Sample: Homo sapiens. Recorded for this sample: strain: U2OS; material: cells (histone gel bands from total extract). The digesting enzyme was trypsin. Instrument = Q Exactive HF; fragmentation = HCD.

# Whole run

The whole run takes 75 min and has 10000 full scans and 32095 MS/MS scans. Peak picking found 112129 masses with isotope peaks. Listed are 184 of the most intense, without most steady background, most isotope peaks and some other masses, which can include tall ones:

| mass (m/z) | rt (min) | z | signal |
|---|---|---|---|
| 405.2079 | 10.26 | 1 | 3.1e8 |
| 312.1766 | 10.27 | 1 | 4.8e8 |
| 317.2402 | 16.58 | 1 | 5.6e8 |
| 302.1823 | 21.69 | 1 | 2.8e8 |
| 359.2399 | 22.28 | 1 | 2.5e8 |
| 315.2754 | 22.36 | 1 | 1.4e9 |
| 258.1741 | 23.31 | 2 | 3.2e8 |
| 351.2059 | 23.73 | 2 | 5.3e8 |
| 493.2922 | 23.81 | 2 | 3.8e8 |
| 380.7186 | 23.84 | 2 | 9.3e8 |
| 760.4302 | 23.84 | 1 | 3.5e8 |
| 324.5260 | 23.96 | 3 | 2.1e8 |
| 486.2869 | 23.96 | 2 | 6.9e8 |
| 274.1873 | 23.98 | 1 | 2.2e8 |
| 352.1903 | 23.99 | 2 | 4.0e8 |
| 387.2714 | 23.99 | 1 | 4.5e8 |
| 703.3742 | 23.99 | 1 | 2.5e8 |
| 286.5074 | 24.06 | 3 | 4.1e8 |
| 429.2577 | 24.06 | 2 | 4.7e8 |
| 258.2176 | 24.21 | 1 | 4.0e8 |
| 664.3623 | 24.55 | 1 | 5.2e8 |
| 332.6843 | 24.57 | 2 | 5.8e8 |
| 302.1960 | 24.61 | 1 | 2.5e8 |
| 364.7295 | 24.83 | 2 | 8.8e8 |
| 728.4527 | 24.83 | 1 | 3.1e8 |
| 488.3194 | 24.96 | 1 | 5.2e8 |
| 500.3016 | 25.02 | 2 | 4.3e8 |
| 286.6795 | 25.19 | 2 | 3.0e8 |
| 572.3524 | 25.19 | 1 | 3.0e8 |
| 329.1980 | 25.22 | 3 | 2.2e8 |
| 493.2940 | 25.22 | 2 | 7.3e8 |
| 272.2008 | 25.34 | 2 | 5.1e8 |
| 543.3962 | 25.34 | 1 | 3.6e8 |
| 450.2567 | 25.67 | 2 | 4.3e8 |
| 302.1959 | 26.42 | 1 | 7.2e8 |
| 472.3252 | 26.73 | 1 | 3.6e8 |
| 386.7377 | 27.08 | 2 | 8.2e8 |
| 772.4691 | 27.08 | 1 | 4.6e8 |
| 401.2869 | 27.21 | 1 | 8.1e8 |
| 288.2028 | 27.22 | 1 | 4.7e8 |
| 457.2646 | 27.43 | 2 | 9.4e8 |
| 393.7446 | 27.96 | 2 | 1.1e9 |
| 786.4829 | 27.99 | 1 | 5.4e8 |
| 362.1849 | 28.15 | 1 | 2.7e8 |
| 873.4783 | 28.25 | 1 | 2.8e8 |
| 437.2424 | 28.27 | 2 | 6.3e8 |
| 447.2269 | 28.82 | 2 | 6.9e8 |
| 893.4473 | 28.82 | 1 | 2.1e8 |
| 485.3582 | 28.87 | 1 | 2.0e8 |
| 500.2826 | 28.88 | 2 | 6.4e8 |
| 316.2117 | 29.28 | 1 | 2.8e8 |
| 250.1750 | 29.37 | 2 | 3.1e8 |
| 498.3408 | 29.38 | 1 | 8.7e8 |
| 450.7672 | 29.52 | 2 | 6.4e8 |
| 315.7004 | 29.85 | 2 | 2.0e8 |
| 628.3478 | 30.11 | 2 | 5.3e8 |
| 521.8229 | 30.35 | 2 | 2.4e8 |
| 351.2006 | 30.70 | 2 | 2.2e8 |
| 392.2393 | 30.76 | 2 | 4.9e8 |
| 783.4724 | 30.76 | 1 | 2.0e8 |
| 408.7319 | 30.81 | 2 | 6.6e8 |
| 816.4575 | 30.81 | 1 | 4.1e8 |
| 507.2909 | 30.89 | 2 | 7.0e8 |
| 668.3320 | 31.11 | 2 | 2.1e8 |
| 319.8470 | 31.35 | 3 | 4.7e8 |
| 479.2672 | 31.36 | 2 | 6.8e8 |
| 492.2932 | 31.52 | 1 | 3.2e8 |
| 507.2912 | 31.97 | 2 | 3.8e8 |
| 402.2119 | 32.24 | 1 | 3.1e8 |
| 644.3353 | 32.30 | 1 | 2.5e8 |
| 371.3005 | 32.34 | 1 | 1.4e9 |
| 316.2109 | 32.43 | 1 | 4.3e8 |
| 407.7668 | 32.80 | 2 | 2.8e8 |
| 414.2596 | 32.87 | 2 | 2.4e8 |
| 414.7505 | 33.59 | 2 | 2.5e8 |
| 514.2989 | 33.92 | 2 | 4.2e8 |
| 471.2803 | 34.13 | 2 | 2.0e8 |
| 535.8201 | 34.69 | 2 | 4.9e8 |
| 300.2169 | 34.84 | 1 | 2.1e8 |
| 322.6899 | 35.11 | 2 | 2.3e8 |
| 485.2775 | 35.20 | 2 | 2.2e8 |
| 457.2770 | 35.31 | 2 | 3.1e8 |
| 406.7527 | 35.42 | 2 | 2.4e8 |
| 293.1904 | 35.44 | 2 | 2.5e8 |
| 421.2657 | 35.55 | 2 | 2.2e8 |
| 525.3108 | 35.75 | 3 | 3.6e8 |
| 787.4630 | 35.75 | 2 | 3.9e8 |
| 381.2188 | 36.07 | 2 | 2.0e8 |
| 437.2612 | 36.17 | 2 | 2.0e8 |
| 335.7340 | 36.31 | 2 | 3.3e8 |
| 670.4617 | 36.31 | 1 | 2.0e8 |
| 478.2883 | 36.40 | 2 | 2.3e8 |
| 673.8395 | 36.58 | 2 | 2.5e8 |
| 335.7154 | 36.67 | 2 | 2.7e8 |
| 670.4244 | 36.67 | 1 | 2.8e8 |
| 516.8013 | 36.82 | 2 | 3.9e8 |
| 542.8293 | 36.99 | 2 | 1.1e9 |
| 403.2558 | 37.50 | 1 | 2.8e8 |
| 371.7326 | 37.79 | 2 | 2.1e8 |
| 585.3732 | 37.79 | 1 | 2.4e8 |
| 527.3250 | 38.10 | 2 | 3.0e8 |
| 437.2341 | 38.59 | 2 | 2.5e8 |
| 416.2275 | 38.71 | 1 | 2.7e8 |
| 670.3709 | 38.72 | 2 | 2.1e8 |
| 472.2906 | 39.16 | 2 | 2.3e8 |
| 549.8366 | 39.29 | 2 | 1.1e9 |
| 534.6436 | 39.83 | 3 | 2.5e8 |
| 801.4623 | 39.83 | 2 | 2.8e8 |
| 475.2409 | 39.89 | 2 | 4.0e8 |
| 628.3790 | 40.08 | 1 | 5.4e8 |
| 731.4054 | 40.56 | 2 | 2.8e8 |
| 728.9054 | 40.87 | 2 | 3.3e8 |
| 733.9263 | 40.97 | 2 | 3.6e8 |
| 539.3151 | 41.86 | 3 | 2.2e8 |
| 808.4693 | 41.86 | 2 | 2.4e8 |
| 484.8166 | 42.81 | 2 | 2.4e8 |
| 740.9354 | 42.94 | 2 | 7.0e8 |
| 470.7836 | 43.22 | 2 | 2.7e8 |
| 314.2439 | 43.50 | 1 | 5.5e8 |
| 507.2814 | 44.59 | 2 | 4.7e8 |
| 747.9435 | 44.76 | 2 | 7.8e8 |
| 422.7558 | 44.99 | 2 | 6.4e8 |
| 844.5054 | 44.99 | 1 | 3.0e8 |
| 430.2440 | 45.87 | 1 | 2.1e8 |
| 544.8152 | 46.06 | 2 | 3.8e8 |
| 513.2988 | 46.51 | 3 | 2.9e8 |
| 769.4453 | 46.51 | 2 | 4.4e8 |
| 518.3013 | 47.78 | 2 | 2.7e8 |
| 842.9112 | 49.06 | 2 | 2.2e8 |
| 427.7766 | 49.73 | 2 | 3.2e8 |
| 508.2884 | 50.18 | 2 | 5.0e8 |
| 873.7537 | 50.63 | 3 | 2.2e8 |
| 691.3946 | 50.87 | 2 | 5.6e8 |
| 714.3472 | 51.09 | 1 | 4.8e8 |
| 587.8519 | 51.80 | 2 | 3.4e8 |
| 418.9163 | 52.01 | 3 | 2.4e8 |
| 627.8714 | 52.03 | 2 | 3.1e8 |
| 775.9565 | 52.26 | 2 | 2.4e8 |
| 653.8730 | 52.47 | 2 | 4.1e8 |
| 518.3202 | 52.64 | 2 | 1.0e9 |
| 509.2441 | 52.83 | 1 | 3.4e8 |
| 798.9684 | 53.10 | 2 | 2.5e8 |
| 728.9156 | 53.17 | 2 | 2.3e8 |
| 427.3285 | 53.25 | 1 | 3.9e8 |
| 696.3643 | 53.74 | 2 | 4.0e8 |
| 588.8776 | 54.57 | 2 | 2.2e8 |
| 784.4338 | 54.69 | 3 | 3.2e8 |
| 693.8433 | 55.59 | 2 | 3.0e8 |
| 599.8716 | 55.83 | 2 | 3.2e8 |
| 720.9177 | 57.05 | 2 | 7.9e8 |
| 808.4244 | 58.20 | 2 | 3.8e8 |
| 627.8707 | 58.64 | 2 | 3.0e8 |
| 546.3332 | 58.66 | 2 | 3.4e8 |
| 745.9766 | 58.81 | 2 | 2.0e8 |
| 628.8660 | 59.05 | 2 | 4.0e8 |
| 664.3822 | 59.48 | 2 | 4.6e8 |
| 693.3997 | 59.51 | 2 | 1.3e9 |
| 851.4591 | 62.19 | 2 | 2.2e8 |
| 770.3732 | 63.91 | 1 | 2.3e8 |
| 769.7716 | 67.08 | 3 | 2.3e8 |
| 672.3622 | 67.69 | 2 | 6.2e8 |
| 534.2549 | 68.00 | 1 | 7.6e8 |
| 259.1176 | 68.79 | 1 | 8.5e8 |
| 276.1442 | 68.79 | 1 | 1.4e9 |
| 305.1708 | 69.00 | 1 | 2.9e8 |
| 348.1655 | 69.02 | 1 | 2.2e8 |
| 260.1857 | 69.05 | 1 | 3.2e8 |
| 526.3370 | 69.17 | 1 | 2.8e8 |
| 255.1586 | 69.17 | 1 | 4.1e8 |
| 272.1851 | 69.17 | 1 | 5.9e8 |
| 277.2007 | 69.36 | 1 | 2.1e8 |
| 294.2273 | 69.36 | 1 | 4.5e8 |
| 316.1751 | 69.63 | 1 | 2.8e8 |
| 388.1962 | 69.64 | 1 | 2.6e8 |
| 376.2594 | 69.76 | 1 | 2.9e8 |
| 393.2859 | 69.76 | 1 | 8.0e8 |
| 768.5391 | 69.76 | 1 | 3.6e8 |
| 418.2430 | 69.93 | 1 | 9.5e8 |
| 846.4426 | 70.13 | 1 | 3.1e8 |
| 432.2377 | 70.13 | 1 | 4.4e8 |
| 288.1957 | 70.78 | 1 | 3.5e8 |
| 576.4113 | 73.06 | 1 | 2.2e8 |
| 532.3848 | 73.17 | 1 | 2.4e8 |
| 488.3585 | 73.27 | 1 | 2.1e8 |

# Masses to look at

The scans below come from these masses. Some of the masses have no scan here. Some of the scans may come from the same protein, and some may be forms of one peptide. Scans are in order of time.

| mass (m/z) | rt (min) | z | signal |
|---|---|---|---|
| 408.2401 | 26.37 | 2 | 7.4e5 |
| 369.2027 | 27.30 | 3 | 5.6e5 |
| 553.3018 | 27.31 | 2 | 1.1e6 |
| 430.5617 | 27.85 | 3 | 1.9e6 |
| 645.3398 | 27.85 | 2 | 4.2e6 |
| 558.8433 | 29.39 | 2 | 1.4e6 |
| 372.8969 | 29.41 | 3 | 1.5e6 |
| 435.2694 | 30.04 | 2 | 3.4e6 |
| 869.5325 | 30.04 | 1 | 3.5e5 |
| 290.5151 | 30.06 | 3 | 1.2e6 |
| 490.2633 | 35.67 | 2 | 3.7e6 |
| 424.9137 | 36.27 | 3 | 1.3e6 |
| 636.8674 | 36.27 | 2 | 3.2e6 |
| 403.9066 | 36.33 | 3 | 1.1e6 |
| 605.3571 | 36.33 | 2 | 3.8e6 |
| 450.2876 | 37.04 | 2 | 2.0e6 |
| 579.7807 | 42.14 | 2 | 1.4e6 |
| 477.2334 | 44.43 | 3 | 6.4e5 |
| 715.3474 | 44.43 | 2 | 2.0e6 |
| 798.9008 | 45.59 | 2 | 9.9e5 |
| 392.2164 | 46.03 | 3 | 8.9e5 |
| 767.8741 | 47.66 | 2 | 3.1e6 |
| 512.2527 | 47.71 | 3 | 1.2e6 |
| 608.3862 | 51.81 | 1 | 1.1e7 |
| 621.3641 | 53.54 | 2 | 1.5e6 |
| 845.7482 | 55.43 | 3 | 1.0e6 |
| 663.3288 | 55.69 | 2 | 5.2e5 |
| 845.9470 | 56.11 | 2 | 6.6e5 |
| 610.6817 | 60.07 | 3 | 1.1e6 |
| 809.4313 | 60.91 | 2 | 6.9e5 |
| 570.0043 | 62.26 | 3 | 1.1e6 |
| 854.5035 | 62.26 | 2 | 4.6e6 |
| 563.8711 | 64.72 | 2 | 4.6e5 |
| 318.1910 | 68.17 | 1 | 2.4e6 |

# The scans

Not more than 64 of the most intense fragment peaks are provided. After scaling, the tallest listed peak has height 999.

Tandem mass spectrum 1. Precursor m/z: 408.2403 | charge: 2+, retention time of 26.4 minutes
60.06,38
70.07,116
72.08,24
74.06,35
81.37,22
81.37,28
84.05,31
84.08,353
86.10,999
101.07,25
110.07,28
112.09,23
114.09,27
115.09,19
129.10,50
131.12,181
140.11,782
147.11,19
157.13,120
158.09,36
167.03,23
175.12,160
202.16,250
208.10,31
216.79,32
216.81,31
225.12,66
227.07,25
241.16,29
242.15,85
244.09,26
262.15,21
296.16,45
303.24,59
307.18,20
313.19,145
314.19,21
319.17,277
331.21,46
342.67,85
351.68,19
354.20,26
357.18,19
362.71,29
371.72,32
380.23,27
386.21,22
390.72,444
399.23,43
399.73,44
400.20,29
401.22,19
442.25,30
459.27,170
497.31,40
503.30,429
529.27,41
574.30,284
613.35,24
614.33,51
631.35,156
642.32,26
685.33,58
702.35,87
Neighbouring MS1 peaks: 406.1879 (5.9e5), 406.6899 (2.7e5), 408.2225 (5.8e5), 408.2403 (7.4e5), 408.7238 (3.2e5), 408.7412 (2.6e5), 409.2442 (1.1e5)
Identified fragments: 175.12 = y1 | 262.15 = y2 | 319.17 = y3 | 503.30 = y4 | 631.35 = y6 | 313.19 = b3 | 497.31 = b4 | 158.09 = y1-NH3 | 614.33 = y6-NH3 | 307.18 = y6-H2O 2+ | 296.16 = b3-NH3 | 157.13 = a1 | 399.23 = precursor-H2O 2+ | 399.73 = precursor-NH3 2+ | 386.21 = int GK(+56.03)GS | 112.09 = R-NH3 immonium
Rank 1: K(+56.03)AGK(+56.03)GSR - 0.40 or LAQLQSR - 0.35 or (+56.03)-KAGK(+56.03)GSR - 0.10 or K(+56.03)GAK(+56.03)GSR - 0.05

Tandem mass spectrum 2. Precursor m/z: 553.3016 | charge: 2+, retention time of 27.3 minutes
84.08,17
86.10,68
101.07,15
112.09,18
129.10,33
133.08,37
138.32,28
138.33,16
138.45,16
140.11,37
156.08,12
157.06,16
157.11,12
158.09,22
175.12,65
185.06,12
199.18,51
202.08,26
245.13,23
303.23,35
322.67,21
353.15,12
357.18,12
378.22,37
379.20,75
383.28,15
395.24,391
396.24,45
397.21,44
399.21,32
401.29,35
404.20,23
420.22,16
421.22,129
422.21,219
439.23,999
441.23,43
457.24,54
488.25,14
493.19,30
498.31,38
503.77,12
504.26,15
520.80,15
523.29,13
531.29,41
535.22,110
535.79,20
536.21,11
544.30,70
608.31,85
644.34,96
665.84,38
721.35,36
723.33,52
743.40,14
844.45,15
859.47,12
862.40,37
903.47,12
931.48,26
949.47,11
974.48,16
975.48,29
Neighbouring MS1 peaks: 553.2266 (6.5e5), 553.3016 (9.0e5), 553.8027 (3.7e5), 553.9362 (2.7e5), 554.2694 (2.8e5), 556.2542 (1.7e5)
Identified fragments: 175.12 = y1 | 420.22 = y4 | 723.33 = y7 | 383.28 = b3 | 498.31 = b4 | 743.40 = b7 | 844.45 = b8 | 931.48 = b9 | 157.11 = y1-H2O | 158.09 = y1-NH3 | 245.13 = y2-NH3 | 862.40 = y8-NH3 | 975.48 = y9-NH3 | 488.25 = y9-NH3 2+ | 457.24 = b9-H2O 2+ | 199.18 = a2 | 544.30 = precursor-H2O 2+ | 86.10 = L/I immonium | 112.09 = R-NH3 immonium
Rank 1: ILRDTSGTSR - 0.99

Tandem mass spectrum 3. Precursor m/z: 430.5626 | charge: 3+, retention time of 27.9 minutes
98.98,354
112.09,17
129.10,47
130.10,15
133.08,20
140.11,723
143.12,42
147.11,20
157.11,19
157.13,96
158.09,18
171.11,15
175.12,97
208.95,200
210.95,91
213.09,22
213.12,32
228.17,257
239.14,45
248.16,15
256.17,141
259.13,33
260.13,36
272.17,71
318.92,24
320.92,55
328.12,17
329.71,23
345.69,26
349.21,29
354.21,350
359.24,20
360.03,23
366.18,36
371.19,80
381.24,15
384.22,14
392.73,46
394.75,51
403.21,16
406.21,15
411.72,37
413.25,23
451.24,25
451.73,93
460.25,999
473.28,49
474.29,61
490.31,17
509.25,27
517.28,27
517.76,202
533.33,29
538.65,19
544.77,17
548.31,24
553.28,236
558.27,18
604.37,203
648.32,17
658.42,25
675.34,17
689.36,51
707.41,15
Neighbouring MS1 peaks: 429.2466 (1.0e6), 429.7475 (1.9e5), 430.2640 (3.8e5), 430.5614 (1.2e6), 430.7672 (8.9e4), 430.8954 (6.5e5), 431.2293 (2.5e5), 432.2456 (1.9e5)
Identified fragments: 175.12 = y1 | 272.17 = y2 | 707.41 = y6 | 354.21 = y6 2+ | 411.72 = y7 2+ | 460.25 = y8 2+ | 517.76 = y9 2+ | 553.28 = y10 2+ | 256.17 = b2 | 371.19 = b3 | 157.11 = y1-H2O | 158.09 = y1-NH3 | 548.31 = y4-NH3 | 345.69 = y6-NH3 2+ | 451.24 = y8-H2O 2+ | 451.73 = y8-NH3 2+ | 509.25 = y9-NH3 2+ | 544.77 = y10-NH3 2+ | 239.14 = b2-NH3 | 157.13 = a1 | 228.17 = a2 | 213.09 = int DP | 328.12 = int DPD | 648.32 = int PDAAHR | 112.09 = R-NH3 immonium
Rank 1: K(+56.03)ADPDAAHRPR - 0.90

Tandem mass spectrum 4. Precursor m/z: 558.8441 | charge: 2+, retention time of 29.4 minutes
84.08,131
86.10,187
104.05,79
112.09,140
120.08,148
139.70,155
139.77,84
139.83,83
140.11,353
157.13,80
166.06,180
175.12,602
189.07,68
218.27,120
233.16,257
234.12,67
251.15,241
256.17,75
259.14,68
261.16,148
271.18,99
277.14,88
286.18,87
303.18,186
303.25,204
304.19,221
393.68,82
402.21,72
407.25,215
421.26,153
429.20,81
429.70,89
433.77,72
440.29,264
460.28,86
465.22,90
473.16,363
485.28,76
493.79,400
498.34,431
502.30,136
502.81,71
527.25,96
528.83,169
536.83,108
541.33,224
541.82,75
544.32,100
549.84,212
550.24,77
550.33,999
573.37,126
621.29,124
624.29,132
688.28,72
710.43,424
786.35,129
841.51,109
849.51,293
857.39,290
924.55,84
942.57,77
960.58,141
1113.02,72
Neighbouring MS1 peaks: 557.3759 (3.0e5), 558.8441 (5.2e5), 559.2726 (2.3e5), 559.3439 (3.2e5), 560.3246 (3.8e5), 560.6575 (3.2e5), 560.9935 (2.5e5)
Identified fragments: 175.12 = y1 | 460.28 = y3 | 573.37 = y4 | 710.43 = y5 | 433.77 = y6 2+ | 502.30 = y7 2+ | 251.15 = b2 | 407.25 = b3 | 544.32 = b4 | 841.51 = b6 | 421.26 = b6 2+ | 942.57 = b7 | 259.14 = y2-NH3 | 849.51 = y6-NH3 | 493.79 = y7-NH3 2+ | 924.55 = b7-H2O | 549.84 = precursor-H2O 2+ | 550.33 = precursor-NH3 2+ | 286.18 = int K(+56.03)T | 86.10 = L/I immonium | 112.09 = R-NH3 immonium
Rank 1: IHRHLK(+56.03)TR - 0.90

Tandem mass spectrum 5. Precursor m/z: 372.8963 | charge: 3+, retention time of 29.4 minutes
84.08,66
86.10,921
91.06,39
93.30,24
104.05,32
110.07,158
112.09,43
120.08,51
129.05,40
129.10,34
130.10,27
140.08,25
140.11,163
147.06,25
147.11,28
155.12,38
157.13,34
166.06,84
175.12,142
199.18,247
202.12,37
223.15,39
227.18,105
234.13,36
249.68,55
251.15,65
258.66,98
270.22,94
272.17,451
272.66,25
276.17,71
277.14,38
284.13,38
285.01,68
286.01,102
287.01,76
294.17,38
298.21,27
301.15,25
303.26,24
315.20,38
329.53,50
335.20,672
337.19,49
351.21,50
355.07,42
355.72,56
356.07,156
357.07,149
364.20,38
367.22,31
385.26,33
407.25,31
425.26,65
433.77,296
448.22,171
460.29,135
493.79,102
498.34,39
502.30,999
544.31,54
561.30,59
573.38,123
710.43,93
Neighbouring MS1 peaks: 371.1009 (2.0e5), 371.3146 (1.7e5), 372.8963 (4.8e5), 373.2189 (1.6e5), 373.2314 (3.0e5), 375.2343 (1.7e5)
Same neutral mass as scan 4, in a different charge state and at about the same time. Recurring here: scan 4's b3, b4, y1, y3, y4, y5, y6 2+ and y7 2+.
Identified fragments: 175.12 = y1 | 276.17 = y2 | 460.29 = y3 | 573.38 = y4 | 710.43 = y5 | 355.72 = y5 2+ | 433.77 = y6 2+ | 502.30 = y7 2+ | 335.20 = y7 3+ | 251.15 = b2 | 407.25 = b3 | 544.31 = b4 | 272.66 = b4 2+ | 425.26 = y6-NH3 2+ | 493.79 = y7-NH3 2+ | 223.15 = a2 | 367.22 = precursor-NH3 3+ | 270.22 = int LK(+56.03)-CO | 294.17 = int HR | 298.21 = int LK(+56.03) | 86.10 = L/I immonium | 110.07 = H immonium | 112.09 = R-NH3 immonium
Rank 1: IHRHLK(+56.03)TR - 0.90

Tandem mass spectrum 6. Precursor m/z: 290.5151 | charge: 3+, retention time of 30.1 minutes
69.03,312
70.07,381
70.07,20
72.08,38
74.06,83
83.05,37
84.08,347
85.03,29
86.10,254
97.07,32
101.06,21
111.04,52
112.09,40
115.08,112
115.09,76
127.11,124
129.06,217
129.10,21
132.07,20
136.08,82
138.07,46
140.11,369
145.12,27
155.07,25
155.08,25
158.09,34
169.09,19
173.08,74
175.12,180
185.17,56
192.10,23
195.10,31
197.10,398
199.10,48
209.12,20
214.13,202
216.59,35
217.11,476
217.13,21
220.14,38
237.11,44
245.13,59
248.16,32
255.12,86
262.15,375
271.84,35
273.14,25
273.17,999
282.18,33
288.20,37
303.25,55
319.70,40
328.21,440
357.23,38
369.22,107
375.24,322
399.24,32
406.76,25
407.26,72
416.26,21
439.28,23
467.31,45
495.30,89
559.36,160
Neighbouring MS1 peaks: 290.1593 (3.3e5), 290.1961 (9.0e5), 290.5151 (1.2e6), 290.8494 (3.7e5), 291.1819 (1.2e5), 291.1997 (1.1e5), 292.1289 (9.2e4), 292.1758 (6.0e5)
Identified fragments: 175.12 = y1 | 262.15 = y2 | 375.24 = y3 | 559.36 = y4 | 406.76 = y6 2+ | 214.13 = b2 | 495.30 = b4 | 248.16 = b4 2+ | 158.09 = y1-NH3 | 245.13 = y2-NH3 | 357.23 = y3-H2O | 319.70 = y5-H2O 2+ | 197.10 = b2-NH3 | 467.31 = a4 | 70.07 = P immonium | 86.10 = L/I immonium | 112.09 = R-NH3 immonium
Rank 1: GRPK(+56.03)LSR - 0.90

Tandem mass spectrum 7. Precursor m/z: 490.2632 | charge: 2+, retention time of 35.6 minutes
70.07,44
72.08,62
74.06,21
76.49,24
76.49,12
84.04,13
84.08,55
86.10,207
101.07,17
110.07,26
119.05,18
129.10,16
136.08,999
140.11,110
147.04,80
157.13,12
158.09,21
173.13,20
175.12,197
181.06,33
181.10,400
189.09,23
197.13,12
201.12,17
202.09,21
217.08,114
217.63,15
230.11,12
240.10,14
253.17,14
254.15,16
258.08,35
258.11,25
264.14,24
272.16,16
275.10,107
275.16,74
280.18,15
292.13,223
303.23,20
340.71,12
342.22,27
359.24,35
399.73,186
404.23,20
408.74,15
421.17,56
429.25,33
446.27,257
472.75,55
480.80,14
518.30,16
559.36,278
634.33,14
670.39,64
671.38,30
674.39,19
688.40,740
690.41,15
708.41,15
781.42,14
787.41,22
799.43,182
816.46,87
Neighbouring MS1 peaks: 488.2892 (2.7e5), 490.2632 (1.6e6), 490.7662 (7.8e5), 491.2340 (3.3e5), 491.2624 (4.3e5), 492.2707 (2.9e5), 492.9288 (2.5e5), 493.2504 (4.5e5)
Identified fragments: 175.12 = y1 | 359.24 = y2 | 446.27 = y3 | 559.36 = y4 | 280.18 = y4 2+ | 688.40 = y5 | 816.46 = y6 | 408.74 = y6 2+ | 292.13 = b2 | 421.17 = b3 | 158.09 = y1-NH3 | 342.22 = y2-NH3 | 429.25 = y3-NH3 | 670.39 = y5-H2O | 799.43 = y6-NH3 | 399.73 = y6-H2O 2+ | 275.10 = b2-NH3 | 264.14 = a2 | 173.13 = int IS-CO | 201.12 = int IS | 230.11 = int QE-CO | 240.10 = int QE-H2O | 254.15 = int SK(+56.03)-H2O | 258.11 = int QE | 272.16 = int SK(+56.03) | 84.04 = E-H2O immonium | 86.10 = L/I immonium | 101.07 = Q immonium | 136.08 = Y immonium
Rank 1: YQEISK(+56.03)R - 0.90

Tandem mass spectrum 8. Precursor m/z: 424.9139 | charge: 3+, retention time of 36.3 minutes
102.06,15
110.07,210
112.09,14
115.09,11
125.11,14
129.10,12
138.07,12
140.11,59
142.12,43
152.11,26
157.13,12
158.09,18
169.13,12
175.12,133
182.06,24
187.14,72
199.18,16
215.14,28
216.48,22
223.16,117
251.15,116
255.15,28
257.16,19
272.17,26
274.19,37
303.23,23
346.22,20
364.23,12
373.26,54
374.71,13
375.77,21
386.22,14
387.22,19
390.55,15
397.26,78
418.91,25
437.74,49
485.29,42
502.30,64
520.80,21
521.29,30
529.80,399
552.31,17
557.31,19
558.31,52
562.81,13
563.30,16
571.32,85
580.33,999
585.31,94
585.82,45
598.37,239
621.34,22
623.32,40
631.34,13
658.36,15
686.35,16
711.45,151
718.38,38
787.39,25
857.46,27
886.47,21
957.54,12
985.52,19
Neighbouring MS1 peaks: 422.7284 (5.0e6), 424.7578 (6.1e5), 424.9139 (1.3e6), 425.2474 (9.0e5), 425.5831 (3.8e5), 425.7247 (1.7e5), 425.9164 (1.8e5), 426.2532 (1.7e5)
Identified fragments: 175.12 = y1 | 274.19 = y2 | 373.26 = y3 | 502.30 = y4 | 631.34 = y5 | 718.38 = y6 | 437.74 = y7 2+ | 529.80 = y8 2+ | 580.33 = y9 2+ | 387.22 = y9 3+ | 215.14 = b2 | 386.22 = b6 2+ | 158.09 = y1-NH3 | 257.16 = y2-NH3 | 520.80 = y8-H2O 2+ | 521.29 = y8-NH3 2+ | 571.32 = y9-H2O 2+ | 187.14 = a2 | 418.91 = precursor-H2O 3+ | 557.31 = int K(+56.03)RSE | 102.06 = E immonium | 112.09 = R-NH3 immonium
Rank 1: LTK(+56.03)RSEEVVR - 0.90

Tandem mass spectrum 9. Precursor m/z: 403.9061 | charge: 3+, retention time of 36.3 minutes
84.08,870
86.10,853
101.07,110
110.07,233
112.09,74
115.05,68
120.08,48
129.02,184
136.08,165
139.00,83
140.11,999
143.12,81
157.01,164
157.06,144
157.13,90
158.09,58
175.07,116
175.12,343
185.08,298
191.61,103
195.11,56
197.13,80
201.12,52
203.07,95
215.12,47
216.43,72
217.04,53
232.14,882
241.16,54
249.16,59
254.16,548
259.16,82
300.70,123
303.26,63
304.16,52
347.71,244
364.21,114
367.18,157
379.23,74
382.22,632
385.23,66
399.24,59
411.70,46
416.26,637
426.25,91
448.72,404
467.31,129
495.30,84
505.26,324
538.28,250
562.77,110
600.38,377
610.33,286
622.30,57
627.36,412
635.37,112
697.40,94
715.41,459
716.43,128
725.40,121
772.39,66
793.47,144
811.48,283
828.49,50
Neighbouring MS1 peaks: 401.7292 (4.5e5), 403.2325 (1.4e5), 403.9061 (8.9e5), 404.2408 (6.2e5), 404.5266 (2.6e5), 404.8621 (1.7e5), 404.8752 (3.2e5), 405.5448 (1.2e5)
Identified fragments: 175.12 = y1 | 232.14 = y2 | 416.26 = y3 | 600.38 = y4 | 300.70 = y4 2+ | 715.41 = y5 | 828.49 = y6 | 254.16 = b2 | 382.22 = b3 | 191.61 = b3 2+ | 495.30 = b4 | 610.33 = b5 | 158.09 = y1-NH3 | 215.12 = y2-NH3 | 399.24 = y3-NH3 | 697.40 = y5-H2O | 364.21 = b3-H2O | 467.31 = a4 | 86.10 = L/I immonium | 101.07 = Q immonium | 112.09 = R-NH3 immonium
Rank 1: RPQIDK(+56.03)K(+56.03)GR - 0.90

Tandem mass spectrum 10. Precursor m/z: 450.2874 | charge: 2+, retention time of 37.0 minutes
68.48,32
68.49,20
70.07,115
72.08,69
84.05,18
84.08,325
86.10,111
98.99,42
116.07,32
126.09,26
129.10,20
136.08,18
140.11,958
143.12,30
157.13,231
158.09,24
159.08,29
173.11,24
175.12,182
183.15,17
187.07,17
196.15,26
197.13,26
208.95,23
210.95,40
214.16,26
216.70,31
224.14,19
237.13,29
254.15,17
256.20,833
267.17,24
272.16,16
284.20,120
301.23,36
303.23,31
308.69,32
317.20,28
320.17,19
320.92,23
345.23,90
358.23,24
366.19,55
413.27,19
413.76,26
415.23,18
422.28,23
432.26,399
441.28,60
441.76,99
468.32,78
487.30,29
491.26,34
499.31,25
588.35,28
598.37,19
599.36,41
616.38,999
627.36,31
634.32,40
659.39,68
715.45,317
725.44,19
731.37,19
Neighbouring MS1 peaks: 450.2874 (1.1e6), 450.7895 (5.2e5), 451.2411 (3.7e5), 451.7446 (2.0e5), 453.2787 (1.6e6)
Identified fragments: 175.12 = y1 | 345.23 = y3 | 432.26 = y4 | 616.38 = y5 | 308.69 = y5 2+ | 715.45 = y6 | 358.23 = y6 2+ | 284.20 = b2 | 468.32 = b3 | 158.09 = y1-NH3 | 415.23 = y4-NH3 | 598.37 = y5-H2O | 599.36 = y5-NH3 | 267.17 = b2-NH3 | 157.13 = a1 | 256.20 = a2 | 441.28 = precursor-H2O 2+ | 254.15 = int K(+56.03)S-H2O | 272.16 = int K(+56.03)S | 72.08 = V immonium | 86.10 = L/I immonium
Rank 1: K(+56.03)VK(+56.03)SGIR - 0.90

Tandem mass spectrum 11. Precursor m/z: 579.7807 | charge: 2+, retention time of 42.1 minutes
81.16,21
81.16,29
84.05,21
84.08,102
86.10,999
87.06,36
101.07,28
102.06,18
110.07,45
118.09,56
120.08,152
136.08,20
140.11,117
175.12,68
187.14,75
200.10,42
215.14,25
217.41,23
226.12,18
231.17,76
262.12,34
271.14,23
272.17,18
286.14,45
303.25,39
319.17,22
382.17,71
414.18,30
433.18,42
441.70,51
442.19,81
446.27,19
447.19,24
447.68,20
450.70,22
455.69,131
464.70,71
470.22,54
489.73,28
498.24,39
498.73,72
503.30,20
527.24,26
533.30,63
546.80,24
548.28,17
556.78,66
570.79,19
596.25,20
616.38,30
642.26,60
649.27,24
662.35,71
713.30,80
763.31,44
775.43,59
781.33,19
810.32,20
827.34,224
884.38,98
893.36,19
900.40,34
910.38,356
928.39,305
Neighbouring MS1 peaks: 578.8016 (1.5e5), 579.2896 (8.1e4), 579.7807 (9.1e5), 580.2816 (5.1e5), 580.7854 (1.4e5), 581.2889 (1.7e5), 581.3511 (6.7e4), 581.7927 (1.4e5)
Identified fragments: 118.09 = y1 | 231.17 = y2 | 262.12 = b2 | 470.22 = b4 | 527.24 = b5 | 642.26 = b6 | 713.30 = b7 | 827.34 = b8 | 414.18 = b8 2+ | 928.39 = b9 | 464.70 = b9 2+ | 810.32 = b8-NH3 | 910.38 = b9-H2O | 455.69 = b9-H2O 2+ | 900.40 = a9 | 187.14 = int TI-CO | 215.14 = int TI | 86.10 = L/I immonium | 87.06 = N immonium | 110.07 = H immonium | 120.08 = F immonium
Rank 1: FNAHGDANTIV - 0.99

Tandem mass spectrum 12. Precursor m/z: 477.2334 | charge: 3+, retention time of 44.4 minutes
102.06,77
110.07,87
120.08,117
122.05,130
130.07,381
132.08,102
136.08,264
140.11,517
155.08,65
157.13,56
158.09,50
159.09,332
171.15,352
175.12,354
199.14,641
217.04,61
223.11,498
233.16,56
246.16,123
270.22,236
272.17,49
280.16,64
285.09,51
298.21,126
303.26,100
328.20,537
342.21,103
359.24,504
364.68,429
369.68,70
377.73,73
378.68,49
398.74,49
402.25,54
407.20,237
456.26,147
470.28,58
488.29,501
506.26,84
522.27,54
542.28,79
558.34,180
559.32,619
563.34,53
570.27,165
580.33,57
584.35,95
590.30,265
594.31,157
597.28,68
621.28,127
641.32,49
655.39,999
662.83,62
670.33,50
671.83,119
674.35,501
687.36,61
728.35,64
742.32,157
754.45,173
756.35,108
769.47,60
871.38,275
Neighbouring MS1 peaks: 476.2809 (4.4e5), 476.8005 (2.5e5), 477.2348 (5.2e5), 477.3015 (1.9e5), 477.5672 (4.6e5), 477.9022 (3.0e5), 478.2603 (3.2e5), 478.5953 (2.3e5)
Identified fragments: 175.12 = y1 | 359.24 = y2 | 488.29 = y3 | 559.32 = y4 | 280.16 = y4 2+ | 674.35 = y5 | 590.30 = y8 2+ | 671.83 = y9 2+ | 407.20 = b3 | 570.27 = b4 | 756.35 = b5 | 378.68 = b5 2+ | 871.38 = b6 | 158.09 = y1-NH3 | 342.21 = y2-NH3 | 470.28 = y3-H2O | 662.83 = y9-H2O 2+ | 223.11 = a2 | 728.35 = a5 | 506.26 = int RYW | 621.28 = int RYWD | 102.06 = E immonium | 136.08 = Y immonium | 159.09 = W immonium
Rank 1: SYRYWDAEK(+56.03)R - 0.90

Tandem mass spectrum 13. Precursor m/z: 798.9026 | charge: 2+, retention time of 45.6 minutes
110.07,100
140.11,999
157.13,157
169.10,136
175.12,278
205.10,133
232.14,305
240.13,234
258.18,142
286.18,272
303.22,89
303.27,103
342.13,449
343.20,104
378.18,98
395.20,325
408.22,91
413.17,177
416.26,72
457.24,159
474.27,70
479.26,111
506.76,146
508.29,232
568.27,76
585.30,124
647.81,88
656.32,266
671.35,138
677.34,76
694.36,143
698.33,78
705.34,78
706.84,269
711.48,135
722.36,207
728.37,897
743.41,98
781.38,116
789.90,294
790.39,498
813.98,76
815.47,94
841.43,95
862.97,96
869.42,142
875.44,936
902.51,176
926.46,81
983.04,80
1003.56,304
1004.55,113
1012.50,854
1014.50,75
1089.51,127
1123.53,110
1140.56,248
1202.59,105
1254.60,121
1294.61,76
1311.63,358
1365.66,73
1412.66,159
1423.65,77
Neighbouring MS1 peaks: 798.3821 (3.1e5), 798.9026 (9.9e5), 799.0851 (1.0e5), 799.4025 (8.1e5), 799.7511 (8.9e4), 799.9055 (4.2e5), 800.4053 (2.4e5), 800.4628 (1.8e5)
Identified fragments: 175.12 = y1 | 232.14 = y2 | 395.20 = y3 | 508.29 = y4 | 671.35 = y5 | 728.37 = y6 | 875.44 = y7 | 1012.50 = y8 | 506.76 = y8 2+ | 1140.56 = y9 | 1254.60 = y10 | 1311.63 = y11 | 656.32 = y11 2+ | 1412.66 = y12 | 706.84 = y12 2+ | 286.18 = b2 | 343.20 = b3 | 457.24 = b4 | 585.30 = b5 | 722.36 = b6 | 869.42 = b7 | 926.46 = b8 | 1089.51 = b9 | 1202.59 = b10 | 1365.66 = b11 | 378.18 = y3-NH3 | 1123.53 = y9-NH3 | 1294.61 = y11-NH3 | 647.81 = y11-NH3 2+ | 698.33 = y12-NH3 2+ | 568.27 = b5-NH3 | 705.34 = b6-NH3 | 157.13 = a1 | 258.18 = a2 | 841.43 = a7 | 789.90 = precursor-H2O 2+ | 790.39 = precursor-NH3 2+ | 110.07 = H immonium
Rank 1: (+56.03)-KTGNQHFGYLYGR - 0.65 or K(+56.03)TGNQHFGYLYGR - 0.25

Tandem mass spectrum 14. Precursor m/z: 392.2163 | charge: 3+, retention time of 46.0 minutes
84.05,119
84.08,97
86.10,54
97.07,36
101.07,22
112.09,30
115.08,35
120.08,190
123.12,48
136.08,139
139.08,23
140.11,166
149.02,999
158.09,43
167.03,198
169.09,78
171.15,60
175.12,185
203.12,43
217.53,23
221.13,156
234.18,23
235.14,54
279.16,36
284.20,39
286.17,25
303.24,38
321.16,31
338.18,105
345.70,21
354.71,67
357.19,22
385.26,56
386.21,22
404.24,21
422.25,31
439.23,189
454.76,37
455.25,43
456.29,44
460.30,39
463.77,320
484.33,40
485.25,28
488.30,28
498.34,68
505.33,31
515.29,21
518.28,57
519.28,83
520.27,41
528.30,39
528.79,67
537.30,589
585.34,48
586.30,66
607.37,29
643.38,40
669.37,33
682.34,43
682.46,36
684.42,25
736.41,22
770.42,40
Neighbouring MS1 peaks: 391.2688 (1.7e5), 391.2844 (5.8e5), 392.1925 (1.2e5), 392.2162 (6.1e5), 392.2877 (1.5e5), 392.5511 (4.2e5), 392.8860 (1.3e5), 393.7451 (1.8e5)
Identified fragments: 175.12 = y1 | 338.18 = y2 | 439.23 = y3 | 586.30 = y4 | 770.42 = y5 | 463.77 = y6 2+ | 537.30 = y7 2+ | 203.12 = b3 2+ | 736.41 = b5 | 158.09 = y1-NH3 | 321.16 = y2-NH3 | 454.76 = y6-H2O 2+ | 455.25 = y6-NH3 2+ | 528.30 = y7-H2O 2+ | 528.79 = y7-NH3 2+ | 286.17 = b4-H2O 2+ | 221.13 = a2 | 386.21 = precursor-H2O 3+ | 488.30 = int FRK(+56.03) | 112.09 = R-NH3 immonium | 120.08 = F immonium | 136.08 = Y immonium
Rank 1: TFRK(+56.03)FTYR - 0.90

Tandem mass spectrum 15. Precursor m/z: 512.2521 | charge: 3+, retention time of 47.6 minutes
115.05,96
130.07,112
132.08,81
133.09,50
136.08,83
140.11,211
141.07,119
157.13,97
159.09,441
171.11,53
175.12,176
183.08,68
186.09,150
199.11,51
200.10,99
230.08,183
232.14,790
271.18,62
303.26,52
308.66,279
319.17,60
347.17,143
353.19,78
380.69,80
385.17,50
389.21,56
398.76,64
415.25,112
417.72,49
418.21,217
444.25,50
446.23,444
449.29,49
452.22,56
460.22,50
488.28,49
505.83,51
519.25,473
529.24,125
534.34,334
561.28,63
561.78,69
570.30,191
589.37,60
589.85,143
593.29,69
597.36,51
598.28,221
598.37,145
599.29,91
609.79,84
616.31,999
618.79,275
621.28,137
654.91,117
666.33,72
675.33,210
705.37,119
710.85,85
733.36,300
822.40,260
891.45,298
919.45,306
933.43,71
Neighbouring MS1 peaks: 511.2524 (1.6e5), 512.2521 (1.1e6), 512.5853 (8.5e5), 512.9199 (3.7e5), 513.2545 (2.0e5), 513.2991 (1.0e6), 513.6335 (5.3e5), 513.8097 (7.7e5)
Identified fragments: 175.12 = y1 | 232.14 = y2 | 347.17 = y3 | 418.21 = y4 | 519.25 = y5 | 616.31 = y6 | 308.66 = y6 2+ | 561.28 = y9 2+ | 618.79 = y10 2+ | 675.33 = y11 2+ | 710.85 = y12 2+ | 115.05 = b2 | 186.09 = b3 | 570.30 = b6 | 733.36 = b7 | 919.45 = b8 | 460.22 = b8 2+ | 609.79 = y10-H2O 2+ | 666.33 = y11-H2O 2+ | 705.37 = a7 | 891.45 = a8 | 171.11 = int PT-CO | 199.11 = int PT | 385.17 = int PTAD | 621.28 = int DRYW | 136.08 = Y immonium | 159.09 = W immonium | 561.78 = y9 2+ iso1
Rank 1: GGAIDRYWPTADGR - 0.99

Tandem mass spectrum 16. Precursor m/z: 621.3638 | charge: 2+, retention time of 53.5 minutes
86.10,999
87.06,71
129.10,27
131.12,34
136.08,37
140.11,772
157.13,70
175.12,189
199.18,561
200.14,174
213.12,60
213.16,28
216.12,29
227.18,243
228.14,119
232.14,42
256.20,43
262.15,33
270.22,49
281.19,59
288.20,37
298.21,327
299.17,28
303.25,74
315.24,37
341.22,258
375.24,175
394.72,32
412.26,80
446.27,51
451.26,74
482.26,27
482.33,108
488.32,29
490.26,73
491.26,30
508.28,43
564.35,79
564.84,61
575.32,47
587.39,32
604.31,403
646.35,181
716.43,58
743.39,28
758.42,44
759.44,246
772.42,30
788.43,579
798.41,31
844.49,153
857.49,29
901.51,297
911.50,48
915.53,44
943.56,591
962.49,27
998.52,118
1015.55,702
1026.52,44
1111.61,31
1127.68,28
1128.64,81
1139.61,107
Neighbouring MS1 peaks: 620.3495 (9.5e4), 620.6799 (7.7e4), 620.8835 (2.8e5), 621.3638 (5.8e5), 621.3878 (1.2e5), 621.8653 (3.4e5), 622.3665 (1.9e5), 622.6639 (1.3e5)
Identified fragments: 175.12 = y1 | 288.20 = y2 | 375.24 = y3 | 490.26 = y4 | 604.31 = y5 | 788.43 = y6 | 394.72 = y6 2+ | 901.51 = y7 | 451.26 = y7 2+ | 1015.55 = y8 | 508.28 = y8 2+ | 1128.64 = y9 | 227.18 = b2 | 341.22 = b3 | 998.52 = y8-NH3 | 1111.61 = y9-NH3 | 199.18 = a2 | 200.14 = int LN-CO | 228.14 = int LN | 270.22 = int LK(+56.03)-CO | 298.21 = int LK(+56.03) | 299.17 = int K(+56.03)N | 412.26 = int NLK(+56.03) | 86.10 = L/I immonium | 87.06 = N immonium
Rank 1: LLNLK(+56.03)NDSLR - 0.90

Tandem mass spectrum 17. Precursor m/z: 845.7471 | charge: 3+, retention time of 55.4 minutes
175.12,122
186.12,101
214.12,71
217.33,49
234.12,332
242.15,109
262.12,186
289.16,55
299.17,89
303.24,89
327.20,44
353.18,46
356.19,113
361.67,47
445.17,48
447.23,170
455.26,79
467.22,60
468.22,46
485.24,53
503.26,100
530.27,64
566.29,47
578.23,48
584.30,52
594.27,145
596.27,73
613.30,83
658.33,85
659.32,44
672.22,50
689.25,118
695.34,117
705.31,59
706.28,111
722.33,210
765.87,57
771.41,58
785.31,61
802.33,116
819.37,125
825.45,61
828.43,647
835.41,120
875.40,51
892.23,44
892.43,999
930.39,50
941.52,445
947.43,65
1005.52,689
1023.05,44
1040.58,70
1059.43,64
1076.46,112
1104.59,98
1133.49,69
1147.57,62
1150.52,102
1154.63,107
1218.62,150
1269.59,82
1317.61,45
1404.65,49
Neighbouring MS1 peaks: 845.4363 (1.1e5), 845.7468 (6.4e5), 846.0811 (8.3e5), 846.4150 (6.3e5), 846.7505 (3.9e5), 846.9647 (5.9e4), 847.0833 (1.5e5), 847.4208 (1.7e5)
Identified fragments: 175.12 = y1 | 289.16 = y2 | 447.23 = y4 | 594.27 = y5 | 722.33 = y6 | 361.67 = y6 2+ | 835.41 = y7 | 892.43 = y8 | 1005.52 = y9 | 503.26 = y9 2+ | 1104.59 = y10 | 1218.62 = y11 | 262.12 = b2 | 578.23 = b5 | 706.28 = b6 | 819.37 = b7 | 947.43 = b8 | 1076.46 = b9 | 1133.49 = b10 | 1317.61 = b11 | 765.87 = b13 2+ | 530.27 = y5-CH4SO | 705.31 = y6-NH3 | 771.41 = y7-CH4SO | 828.43 = y8-CH4SO | 875.40 = y8-NH3 | 941.52 = y9-CH4SO | 1040.58 = y10-CH4SO | 1154.63 = y11-CH4SO | 689.25 = b6-NH3 | 930.39 = b8-NH3 | 1059.43 = b9-NH3 | 234.12 = a2 | 186.12 = int NV-CO | 214.12 = int NV | 242.15 = int QL | 299.17 = int K(+56.03)N | 327.20 = int NVI | 356.19 = int NQL | 445.17 = int SDNQ | 455.26 = int GK(+56.03)NV
Rank 1: NFSDNQLQEGK(+56.03)NVIGLQM(+15.99)GTNR - 0.90

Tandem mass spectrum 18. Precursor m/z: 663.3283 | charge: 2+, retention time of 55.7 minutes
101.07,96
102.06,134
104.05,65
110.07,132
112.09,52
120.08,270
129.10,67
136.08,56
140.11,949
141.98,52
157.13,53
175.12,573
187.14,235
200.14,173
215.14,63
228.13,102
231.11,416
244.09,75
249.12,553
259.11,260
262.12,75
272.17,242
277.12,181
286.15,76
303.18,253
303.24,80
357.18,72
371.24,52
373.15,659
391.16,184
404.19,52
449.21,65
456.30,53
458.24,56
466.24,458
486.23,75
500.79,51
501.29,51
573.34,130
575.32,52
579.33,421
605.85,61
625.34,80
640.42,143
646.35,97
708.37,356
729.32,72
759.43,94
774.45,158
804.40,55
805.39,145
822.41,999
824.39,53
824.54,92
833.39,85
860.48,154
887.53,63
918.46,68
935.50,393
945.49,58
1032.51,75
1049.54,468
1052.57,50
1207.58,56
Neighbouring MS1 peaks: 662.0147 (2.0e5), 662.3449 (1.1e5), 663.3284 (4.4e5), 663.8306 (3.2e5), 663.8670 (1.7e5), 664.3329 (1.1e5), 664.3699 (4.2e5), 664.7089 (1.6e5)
Identified fragments: 175.12 = y1 | 303.18 = y2 | 466.24 = y3 | 579.33 = y4 | 708.37 = y5 | 822.41 = y6 | 935.50 = y7 | 1049.54 = y8 | 277.12 = b2 | 391.16 = b3 | 286.15 = y2-NH3 | 449.21 = y3-NH3 | 804.40 = y6-H2O | 805.39 = y6-NH3 | 918.46 = y7-NH3 | 1032.51 = y8-NH3 | 259.11 = b2-H2O | 373.15 = b3-H2O | 486.23 = b4-H2O | 729.32 = b6-H2O | 102.06 = a1 | 249.12 = a2 | 200.14 = int NL-CO | 228.13 = int NL | 244.09 = int NE | 262.12 = int FN | 357.18 = int LNE | 101.07 = Q immonium | 112.09 = R-NH3 immonium | 120.08 = F immonium | 136.08 = Y immonium
Rank 1: EFNLNELYQR - 0.99

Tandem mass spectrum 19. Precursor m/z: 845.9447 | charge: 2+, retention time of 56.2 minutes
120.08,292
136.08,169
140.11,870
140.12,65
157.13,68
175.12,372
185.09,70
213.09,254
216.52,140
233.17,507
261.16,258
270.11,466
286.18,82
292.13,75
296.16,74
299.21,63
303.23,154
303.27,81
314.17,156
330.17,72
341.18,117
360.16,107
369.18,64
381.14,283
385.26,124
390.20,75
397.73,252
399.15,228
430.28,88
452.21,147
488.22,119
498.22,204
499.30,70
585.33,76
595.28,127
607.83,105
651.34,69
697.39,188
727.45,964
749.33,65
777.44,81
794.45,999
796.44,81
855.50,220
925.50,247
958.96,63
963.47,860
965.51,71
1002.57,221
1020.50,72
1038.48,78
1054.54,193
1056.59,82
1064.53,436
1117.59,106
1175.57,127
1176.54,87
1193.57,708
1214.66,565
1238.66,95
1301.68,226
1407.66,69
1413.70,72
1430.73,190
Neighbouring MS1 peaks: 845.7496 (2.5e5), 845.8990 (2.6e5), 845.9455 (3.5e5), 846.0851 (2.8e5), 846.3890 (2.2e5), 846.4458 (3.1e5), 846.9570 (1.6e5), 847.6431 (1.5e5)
Identified fragments: 175.12 = y1 | 430.28 = y3 | 727.45 = y6 | 855.50 = y7 | 1002.57 = y8 | 1117.59 = y9 | 1214.66 = y10 | 607.83 = y10 2+ | 1301.68 = y11 | 651.34 = y11 2+ | 1430.73 = y12 | 261.16 = b2 | 390.20 = b3 | 1413.70 = y12-NH3 | 233.17 = a2 | 330.17 = int LES | 360.16 = int PDF | 488.22 = int PDFQ | 120.08 = F immonium
Rank 1: FLESPDFQPSIAK(+56.03)R - 0.90

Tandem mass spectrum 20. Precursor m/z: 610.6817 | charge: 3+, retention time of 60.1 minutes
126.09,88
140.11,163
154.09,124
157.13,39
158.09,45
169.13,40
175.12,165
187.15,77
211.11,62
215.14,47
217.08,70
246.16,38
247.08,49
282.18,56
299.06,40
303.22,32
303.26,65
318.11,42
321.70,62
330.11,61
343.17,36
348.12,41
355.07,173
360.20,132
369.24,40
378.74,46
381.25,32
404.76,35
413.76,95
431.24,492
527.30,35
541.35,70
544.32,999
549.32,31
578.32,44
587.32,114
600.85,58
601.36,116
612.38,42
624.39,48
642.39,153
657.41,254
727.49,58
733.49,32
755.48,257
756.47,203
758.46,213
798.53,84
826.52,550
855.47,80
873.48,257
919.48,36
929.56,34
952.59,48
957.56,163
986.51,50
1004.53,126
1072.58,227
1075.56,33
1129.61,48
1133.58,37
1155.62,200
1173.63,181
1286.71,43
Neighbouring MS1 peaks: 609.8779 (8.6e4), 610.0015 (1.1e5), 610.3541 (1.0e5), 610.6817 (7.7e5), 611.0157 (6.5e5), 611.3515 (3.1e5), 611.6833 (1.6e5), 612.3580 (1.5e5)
Identified fragments: 175.12 = y1 | 246.16 = y2 | 360.20 = y3 | 431.24 = y4 | 544.32 = y5 | 657.41 = y6 | 758.46 = y7 | 873.48 = y8 | 1004.53 = y9 | 1075.56 = y10 | 541.35 = b4 | 642.39 = b5 | 321.70 = b5 2+ | 755.48 = b6 | 826.52 = b7 | 413.76 = b7 2+ | 957.56 = b8 | 1072.58 = b9 | 1173.63 = b10 | 587.32 = b10 2+ | 1286.71 = b11 | 158.09 = y1-NH3 | 343.17 = y3-NH3 | 527.30 = y5-NH3 | 855.47 = y8-H2O | 986.51 = y9-H2O | 624.39 = b5-H2O | 369.24 = b6-H2O 2+ | 404.76 = b7-H2O 2+ | 1155.62 = b10-H2O | 578.32 = b10-H2O 2+ | 727.49 = a6 | 929.56 = a8 | 187.15 = int TL-CO | 215.14 = int TL | 217.08 = int DT | 247.08 = int MD | 318.11 = int AMD | 330.11 = int MDT-H2O | 348.12 = int MDT
Rank 1: TRVK(+56.03)TLAMDTILANAR - 0.90

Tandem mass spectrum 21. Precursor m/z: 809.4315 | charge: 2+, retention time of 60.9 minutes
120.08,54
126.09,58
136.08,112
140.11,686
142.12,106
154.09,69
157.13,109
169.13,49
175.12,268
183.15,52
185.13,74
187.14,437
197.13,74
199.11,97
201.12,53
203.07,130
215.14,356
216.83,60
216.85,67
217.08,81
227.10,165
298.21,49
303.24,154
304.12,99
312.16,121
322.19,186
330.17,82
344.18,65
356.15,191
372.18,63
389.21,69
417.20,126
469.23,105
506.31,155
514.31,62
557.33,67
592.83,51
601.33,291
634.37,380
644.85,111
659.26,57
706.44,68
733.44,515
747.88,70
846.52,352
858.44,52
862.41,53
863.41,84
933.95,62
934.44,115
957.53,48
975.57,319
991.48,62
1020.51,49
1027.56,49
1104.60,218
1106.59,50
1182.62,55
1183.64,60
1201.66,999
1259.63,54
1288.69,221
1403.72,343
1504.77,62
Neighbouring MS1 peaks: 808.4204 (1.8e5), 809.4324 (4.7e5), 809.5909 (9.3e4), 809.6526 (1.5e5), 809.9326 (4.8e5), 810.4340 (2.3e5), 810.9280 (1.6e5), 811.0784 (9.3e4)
Identified fragments: 175.12 = y1 | 322.19 = y2 | 506.31 = y3 | 634.37 = y4 | 733.44 = y5 | 846.52 = y6 | 975.57 = y7 | 1104.60 = y8 | 1201.66 = y9 | 601.33 = y9 2+ | 1288.69 = y10 | 644.85 = y10 2+ | 1403.72 = y11 | 1504.77 = y12 | 215.14 = b2 | 330.17 = b3 | 417.20 = b4 | 1183.64 = y9-H2O | 592.83 = y9-NH3 2+ | 197.13 = b2-H2O | 312.16 = b3-H2O | 187.14 = a2 | 389.21 = a4 | 199.11 = int PE-CO | 203.07 = int DS | 217.08 = int TD | 227.10 = int PE | 304.12 = int TDS | 356.15 = int PEE | 372.18 = int EEI | 469.23 = int PEEI | 120.08 = F immonium
Rank 1: ITDSPEEIVQK(+56.03)FR - 0.90

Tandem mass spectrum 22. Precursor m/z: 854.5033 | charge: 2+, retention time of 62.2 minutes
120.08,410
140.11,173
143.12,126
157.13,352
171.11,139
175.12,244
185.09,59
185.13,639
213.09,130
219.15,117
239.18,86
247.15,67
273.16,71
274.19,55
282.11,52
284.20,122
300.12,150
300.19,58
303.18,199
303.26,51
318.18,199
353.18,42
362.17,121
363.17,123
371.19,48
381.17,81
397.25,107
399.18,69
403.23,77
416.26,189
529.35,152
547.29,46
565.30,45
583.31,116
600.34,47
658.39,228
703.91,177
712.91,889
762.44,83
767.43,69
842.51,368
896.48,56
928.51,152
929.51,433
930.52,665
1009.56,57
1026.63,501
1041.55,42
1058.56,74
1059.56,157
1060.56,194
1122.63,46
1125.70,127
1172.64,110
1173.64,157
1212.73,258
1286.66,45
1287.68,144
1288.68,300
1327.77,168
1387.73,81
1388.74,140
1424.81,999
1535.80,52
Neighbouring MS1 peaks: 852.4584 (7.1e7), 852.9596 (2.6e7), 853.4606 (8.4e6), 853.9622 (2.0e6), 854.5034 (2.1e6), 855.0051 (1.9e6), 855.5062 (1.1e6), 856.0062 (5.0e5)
Identified fragments: 175.12 = y1 | 303.18 = y2 | 416.26 = y3 | 529.35 = y4 | 658.39 = y5 | 842.51 = y6 | 1026.63 = y7 | 1125.70 = y8 | 1212.73 = y9 | 1327.77 = y10 | 1424.81 = y11 | 712.91 = y11 2+ | 762.44 = y12 2+ | 185.13 = b2 | 284.20 = b3 | 583.31 = b6 | 703.91 = y11-H2O 2+ | 565.30 = b6-H2O | 157.13 = a2 | 185.09 = int PD-CO | 213.09 = int PD | 282.11 = int PDS-H2O | 300.12 = int PDS | 767.43 = int PDSVK(+56.03)K(+56.03)
Rank 1: ALVPDSVK(+56.03)K(+56.03)ELLQR - 0.90

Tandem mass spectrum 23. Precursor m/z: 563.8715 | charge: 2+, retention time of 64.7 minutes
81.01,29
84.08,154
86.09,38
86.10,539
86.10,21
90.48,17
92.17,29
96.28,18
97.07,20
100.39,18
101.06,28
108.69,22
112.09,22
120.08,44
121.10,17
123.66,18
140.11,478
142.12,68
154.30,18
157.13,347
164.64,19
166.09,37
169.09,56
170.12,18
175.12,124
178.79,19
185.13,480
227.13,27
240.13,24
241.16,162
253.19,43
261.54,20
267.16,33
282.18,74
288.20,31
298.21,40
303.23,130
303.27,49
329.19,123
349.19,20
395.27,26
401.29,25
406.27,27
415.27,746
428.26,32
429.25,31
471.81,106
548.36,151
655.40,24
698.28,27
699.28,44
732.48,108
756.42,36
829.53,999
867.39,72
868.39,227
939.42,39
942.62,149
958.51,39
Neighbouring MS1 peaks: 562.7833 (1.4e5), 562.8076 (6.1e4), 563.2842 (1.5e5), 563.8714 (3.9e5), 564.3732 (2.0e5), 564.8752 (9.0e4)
Identified fragments: 175.12 = y1 | 288.20 = y2 | 401.29 = y3 | 548.36 = y4 | 732.48 = y5 | 829.53 = y6 | 415.27 = y6 2+ | 942.62 = y7 | 471.81 = y7 2+ | 185.13 = b2 | 298.21 = b3 | 395.27 = b4 | 157.13 = a2 | 282.18 = int PK(+56.03) | 429.25 = int PK(+56.03)F | 86.10 = L/I immonium | 112.09 = R-NH3 immonium | 120.08 = F immonium
Rank 1: ALLPK(+56.03)FLLR - 0.90

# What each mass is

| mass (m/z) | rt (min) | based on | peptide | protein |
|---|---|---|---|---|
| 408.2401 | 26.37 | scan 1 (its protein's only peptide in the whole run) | K(+56.03)AGK(+56.03)GSR (only a guess) | ZNF598, if the peptide is right (rests on one peptide) |
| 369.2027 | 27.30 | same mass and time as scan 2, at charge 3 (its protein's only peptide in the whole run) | ILRDTSGTSR | RBMS2 (rests on one peptide) |
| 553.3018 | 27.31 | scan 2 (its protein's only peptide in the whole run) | ILRDTSGTSR | RBMS2 (rests on one peptide) |
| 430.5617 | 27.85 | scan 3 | K(+56.03)ADPDAAHRPR | ALKBH5 |
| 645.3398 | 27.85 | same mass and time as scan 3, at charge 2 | K(+56.03)ADPDAAHRPR | ALKBH5 |
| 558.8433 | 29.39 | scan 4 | IHRHLK(+56.03)TR | H2AZ2 |
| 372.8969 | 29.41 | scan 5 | IHRHLK(+56.03)TR | H2AZ2 |
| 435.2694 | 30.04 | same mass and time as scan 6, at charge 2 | GRPK(+56.03)LSR | JMJD6 |
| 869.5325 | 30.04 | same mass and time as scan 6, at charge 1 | GRPK(+56.03)LSR | JMJD6 |
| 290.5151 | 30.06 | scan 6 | GRPK(+56.03)LSR | JMJD6 |
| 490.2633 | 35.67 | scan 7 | YQEISK(+56.03)R | NDUFA7 |
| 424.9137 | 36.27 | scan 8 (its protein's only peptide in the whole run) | LTK(+56.03)RSEEVVR | TAX1BP3 (rests on one peptide) |
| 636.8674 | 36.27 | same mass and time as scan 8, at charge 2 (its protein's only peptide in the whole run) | LTK(+56.03)RSEEVVR | TAX1BP3 (rests on one peptide) |
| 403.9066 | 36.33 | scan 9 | RPQIDK(+56.03)K(+56.03)GR | TMX2 |
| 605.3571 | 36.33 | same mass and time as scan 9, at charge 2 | RPQIDK(+56.03)K(+56.03)GR | TMX2 |
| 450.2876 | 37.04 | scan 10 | K(+56.03)VK(+56.03)SGIR | ALKBH5 |
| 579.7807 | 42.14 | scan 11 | FNAHGDANTIV | LGALS1 |
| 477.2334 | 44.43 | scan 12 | SYRYWDAEK(+56.03)R | GOT1 |
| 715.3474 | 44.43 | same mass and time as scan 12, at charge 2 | SYRYWDAEK(+56.03)R | GOT1 |
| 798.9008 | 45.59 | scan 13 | (+56.03)-KTGNQHFGYLYGR (site uncertain) | NPLOC4 |
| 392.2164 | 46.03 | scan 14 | TFRK(+56.03)FTYR | RPS15 |
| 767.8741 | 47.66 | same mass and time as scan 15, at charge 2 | GGAIDRYWPTADGR | SMS |
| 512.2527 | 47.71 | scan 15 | GGAIDRYWPTADGR | SMS |
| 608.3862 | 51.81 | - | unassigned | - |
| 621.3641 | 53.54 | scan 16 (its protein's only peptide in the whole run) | LLNLK(+56.03)NDSLR | TSN (rests on one peptide) |
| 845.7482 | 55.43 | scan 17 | NFSDNQLQEGK(+56.03)NVIGLQM(+15.99)GTNR | TAGLN2 |
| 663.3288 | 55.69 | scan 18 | EFNLNELYQR | TMX2 |
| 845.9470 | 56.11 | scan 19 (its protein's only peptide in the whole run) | FLESPDFQPSIAK(+56.03)R | PPP2R5A (rests on one peptide) |
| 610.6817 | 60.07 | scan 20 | TRVK(+56.03)TLAMDTILANAR | GNPDA1 |
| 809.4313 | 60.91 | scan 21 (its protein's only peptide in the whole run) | ITDSPEEIVQK(+56.03)FR | WARS2 (rests on one peptide) |
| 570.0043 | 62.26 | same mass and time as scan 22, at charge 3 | ALVPDSVK(+56.03)K(+56.03)ELLQR | ENY2 |
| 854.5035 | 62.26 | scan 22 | ALVPDSVK(+56.03)K(+56.03)ELLQR | ENY2 |
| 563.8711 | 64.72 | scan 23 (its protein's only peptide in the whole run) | ALLPK(+56.03)FLLR | VPS26C (rests on one peptide) |
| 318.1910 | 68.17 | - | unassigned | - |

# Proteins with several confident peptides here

- Scans 3 and 10: 2 peptides of RNA demethylase ALKBH5 (ALKBH5, Q6P6C2). These scans cover residues 84-90 and 328-338 of its 394 residues.
- Scans 9 and 18: 2 peptides of Thioredoxin-related transmembrane protein 2 (TMX2, Q9Y320). These scans cover residues 232-240 and 254-263 of its 296 residues.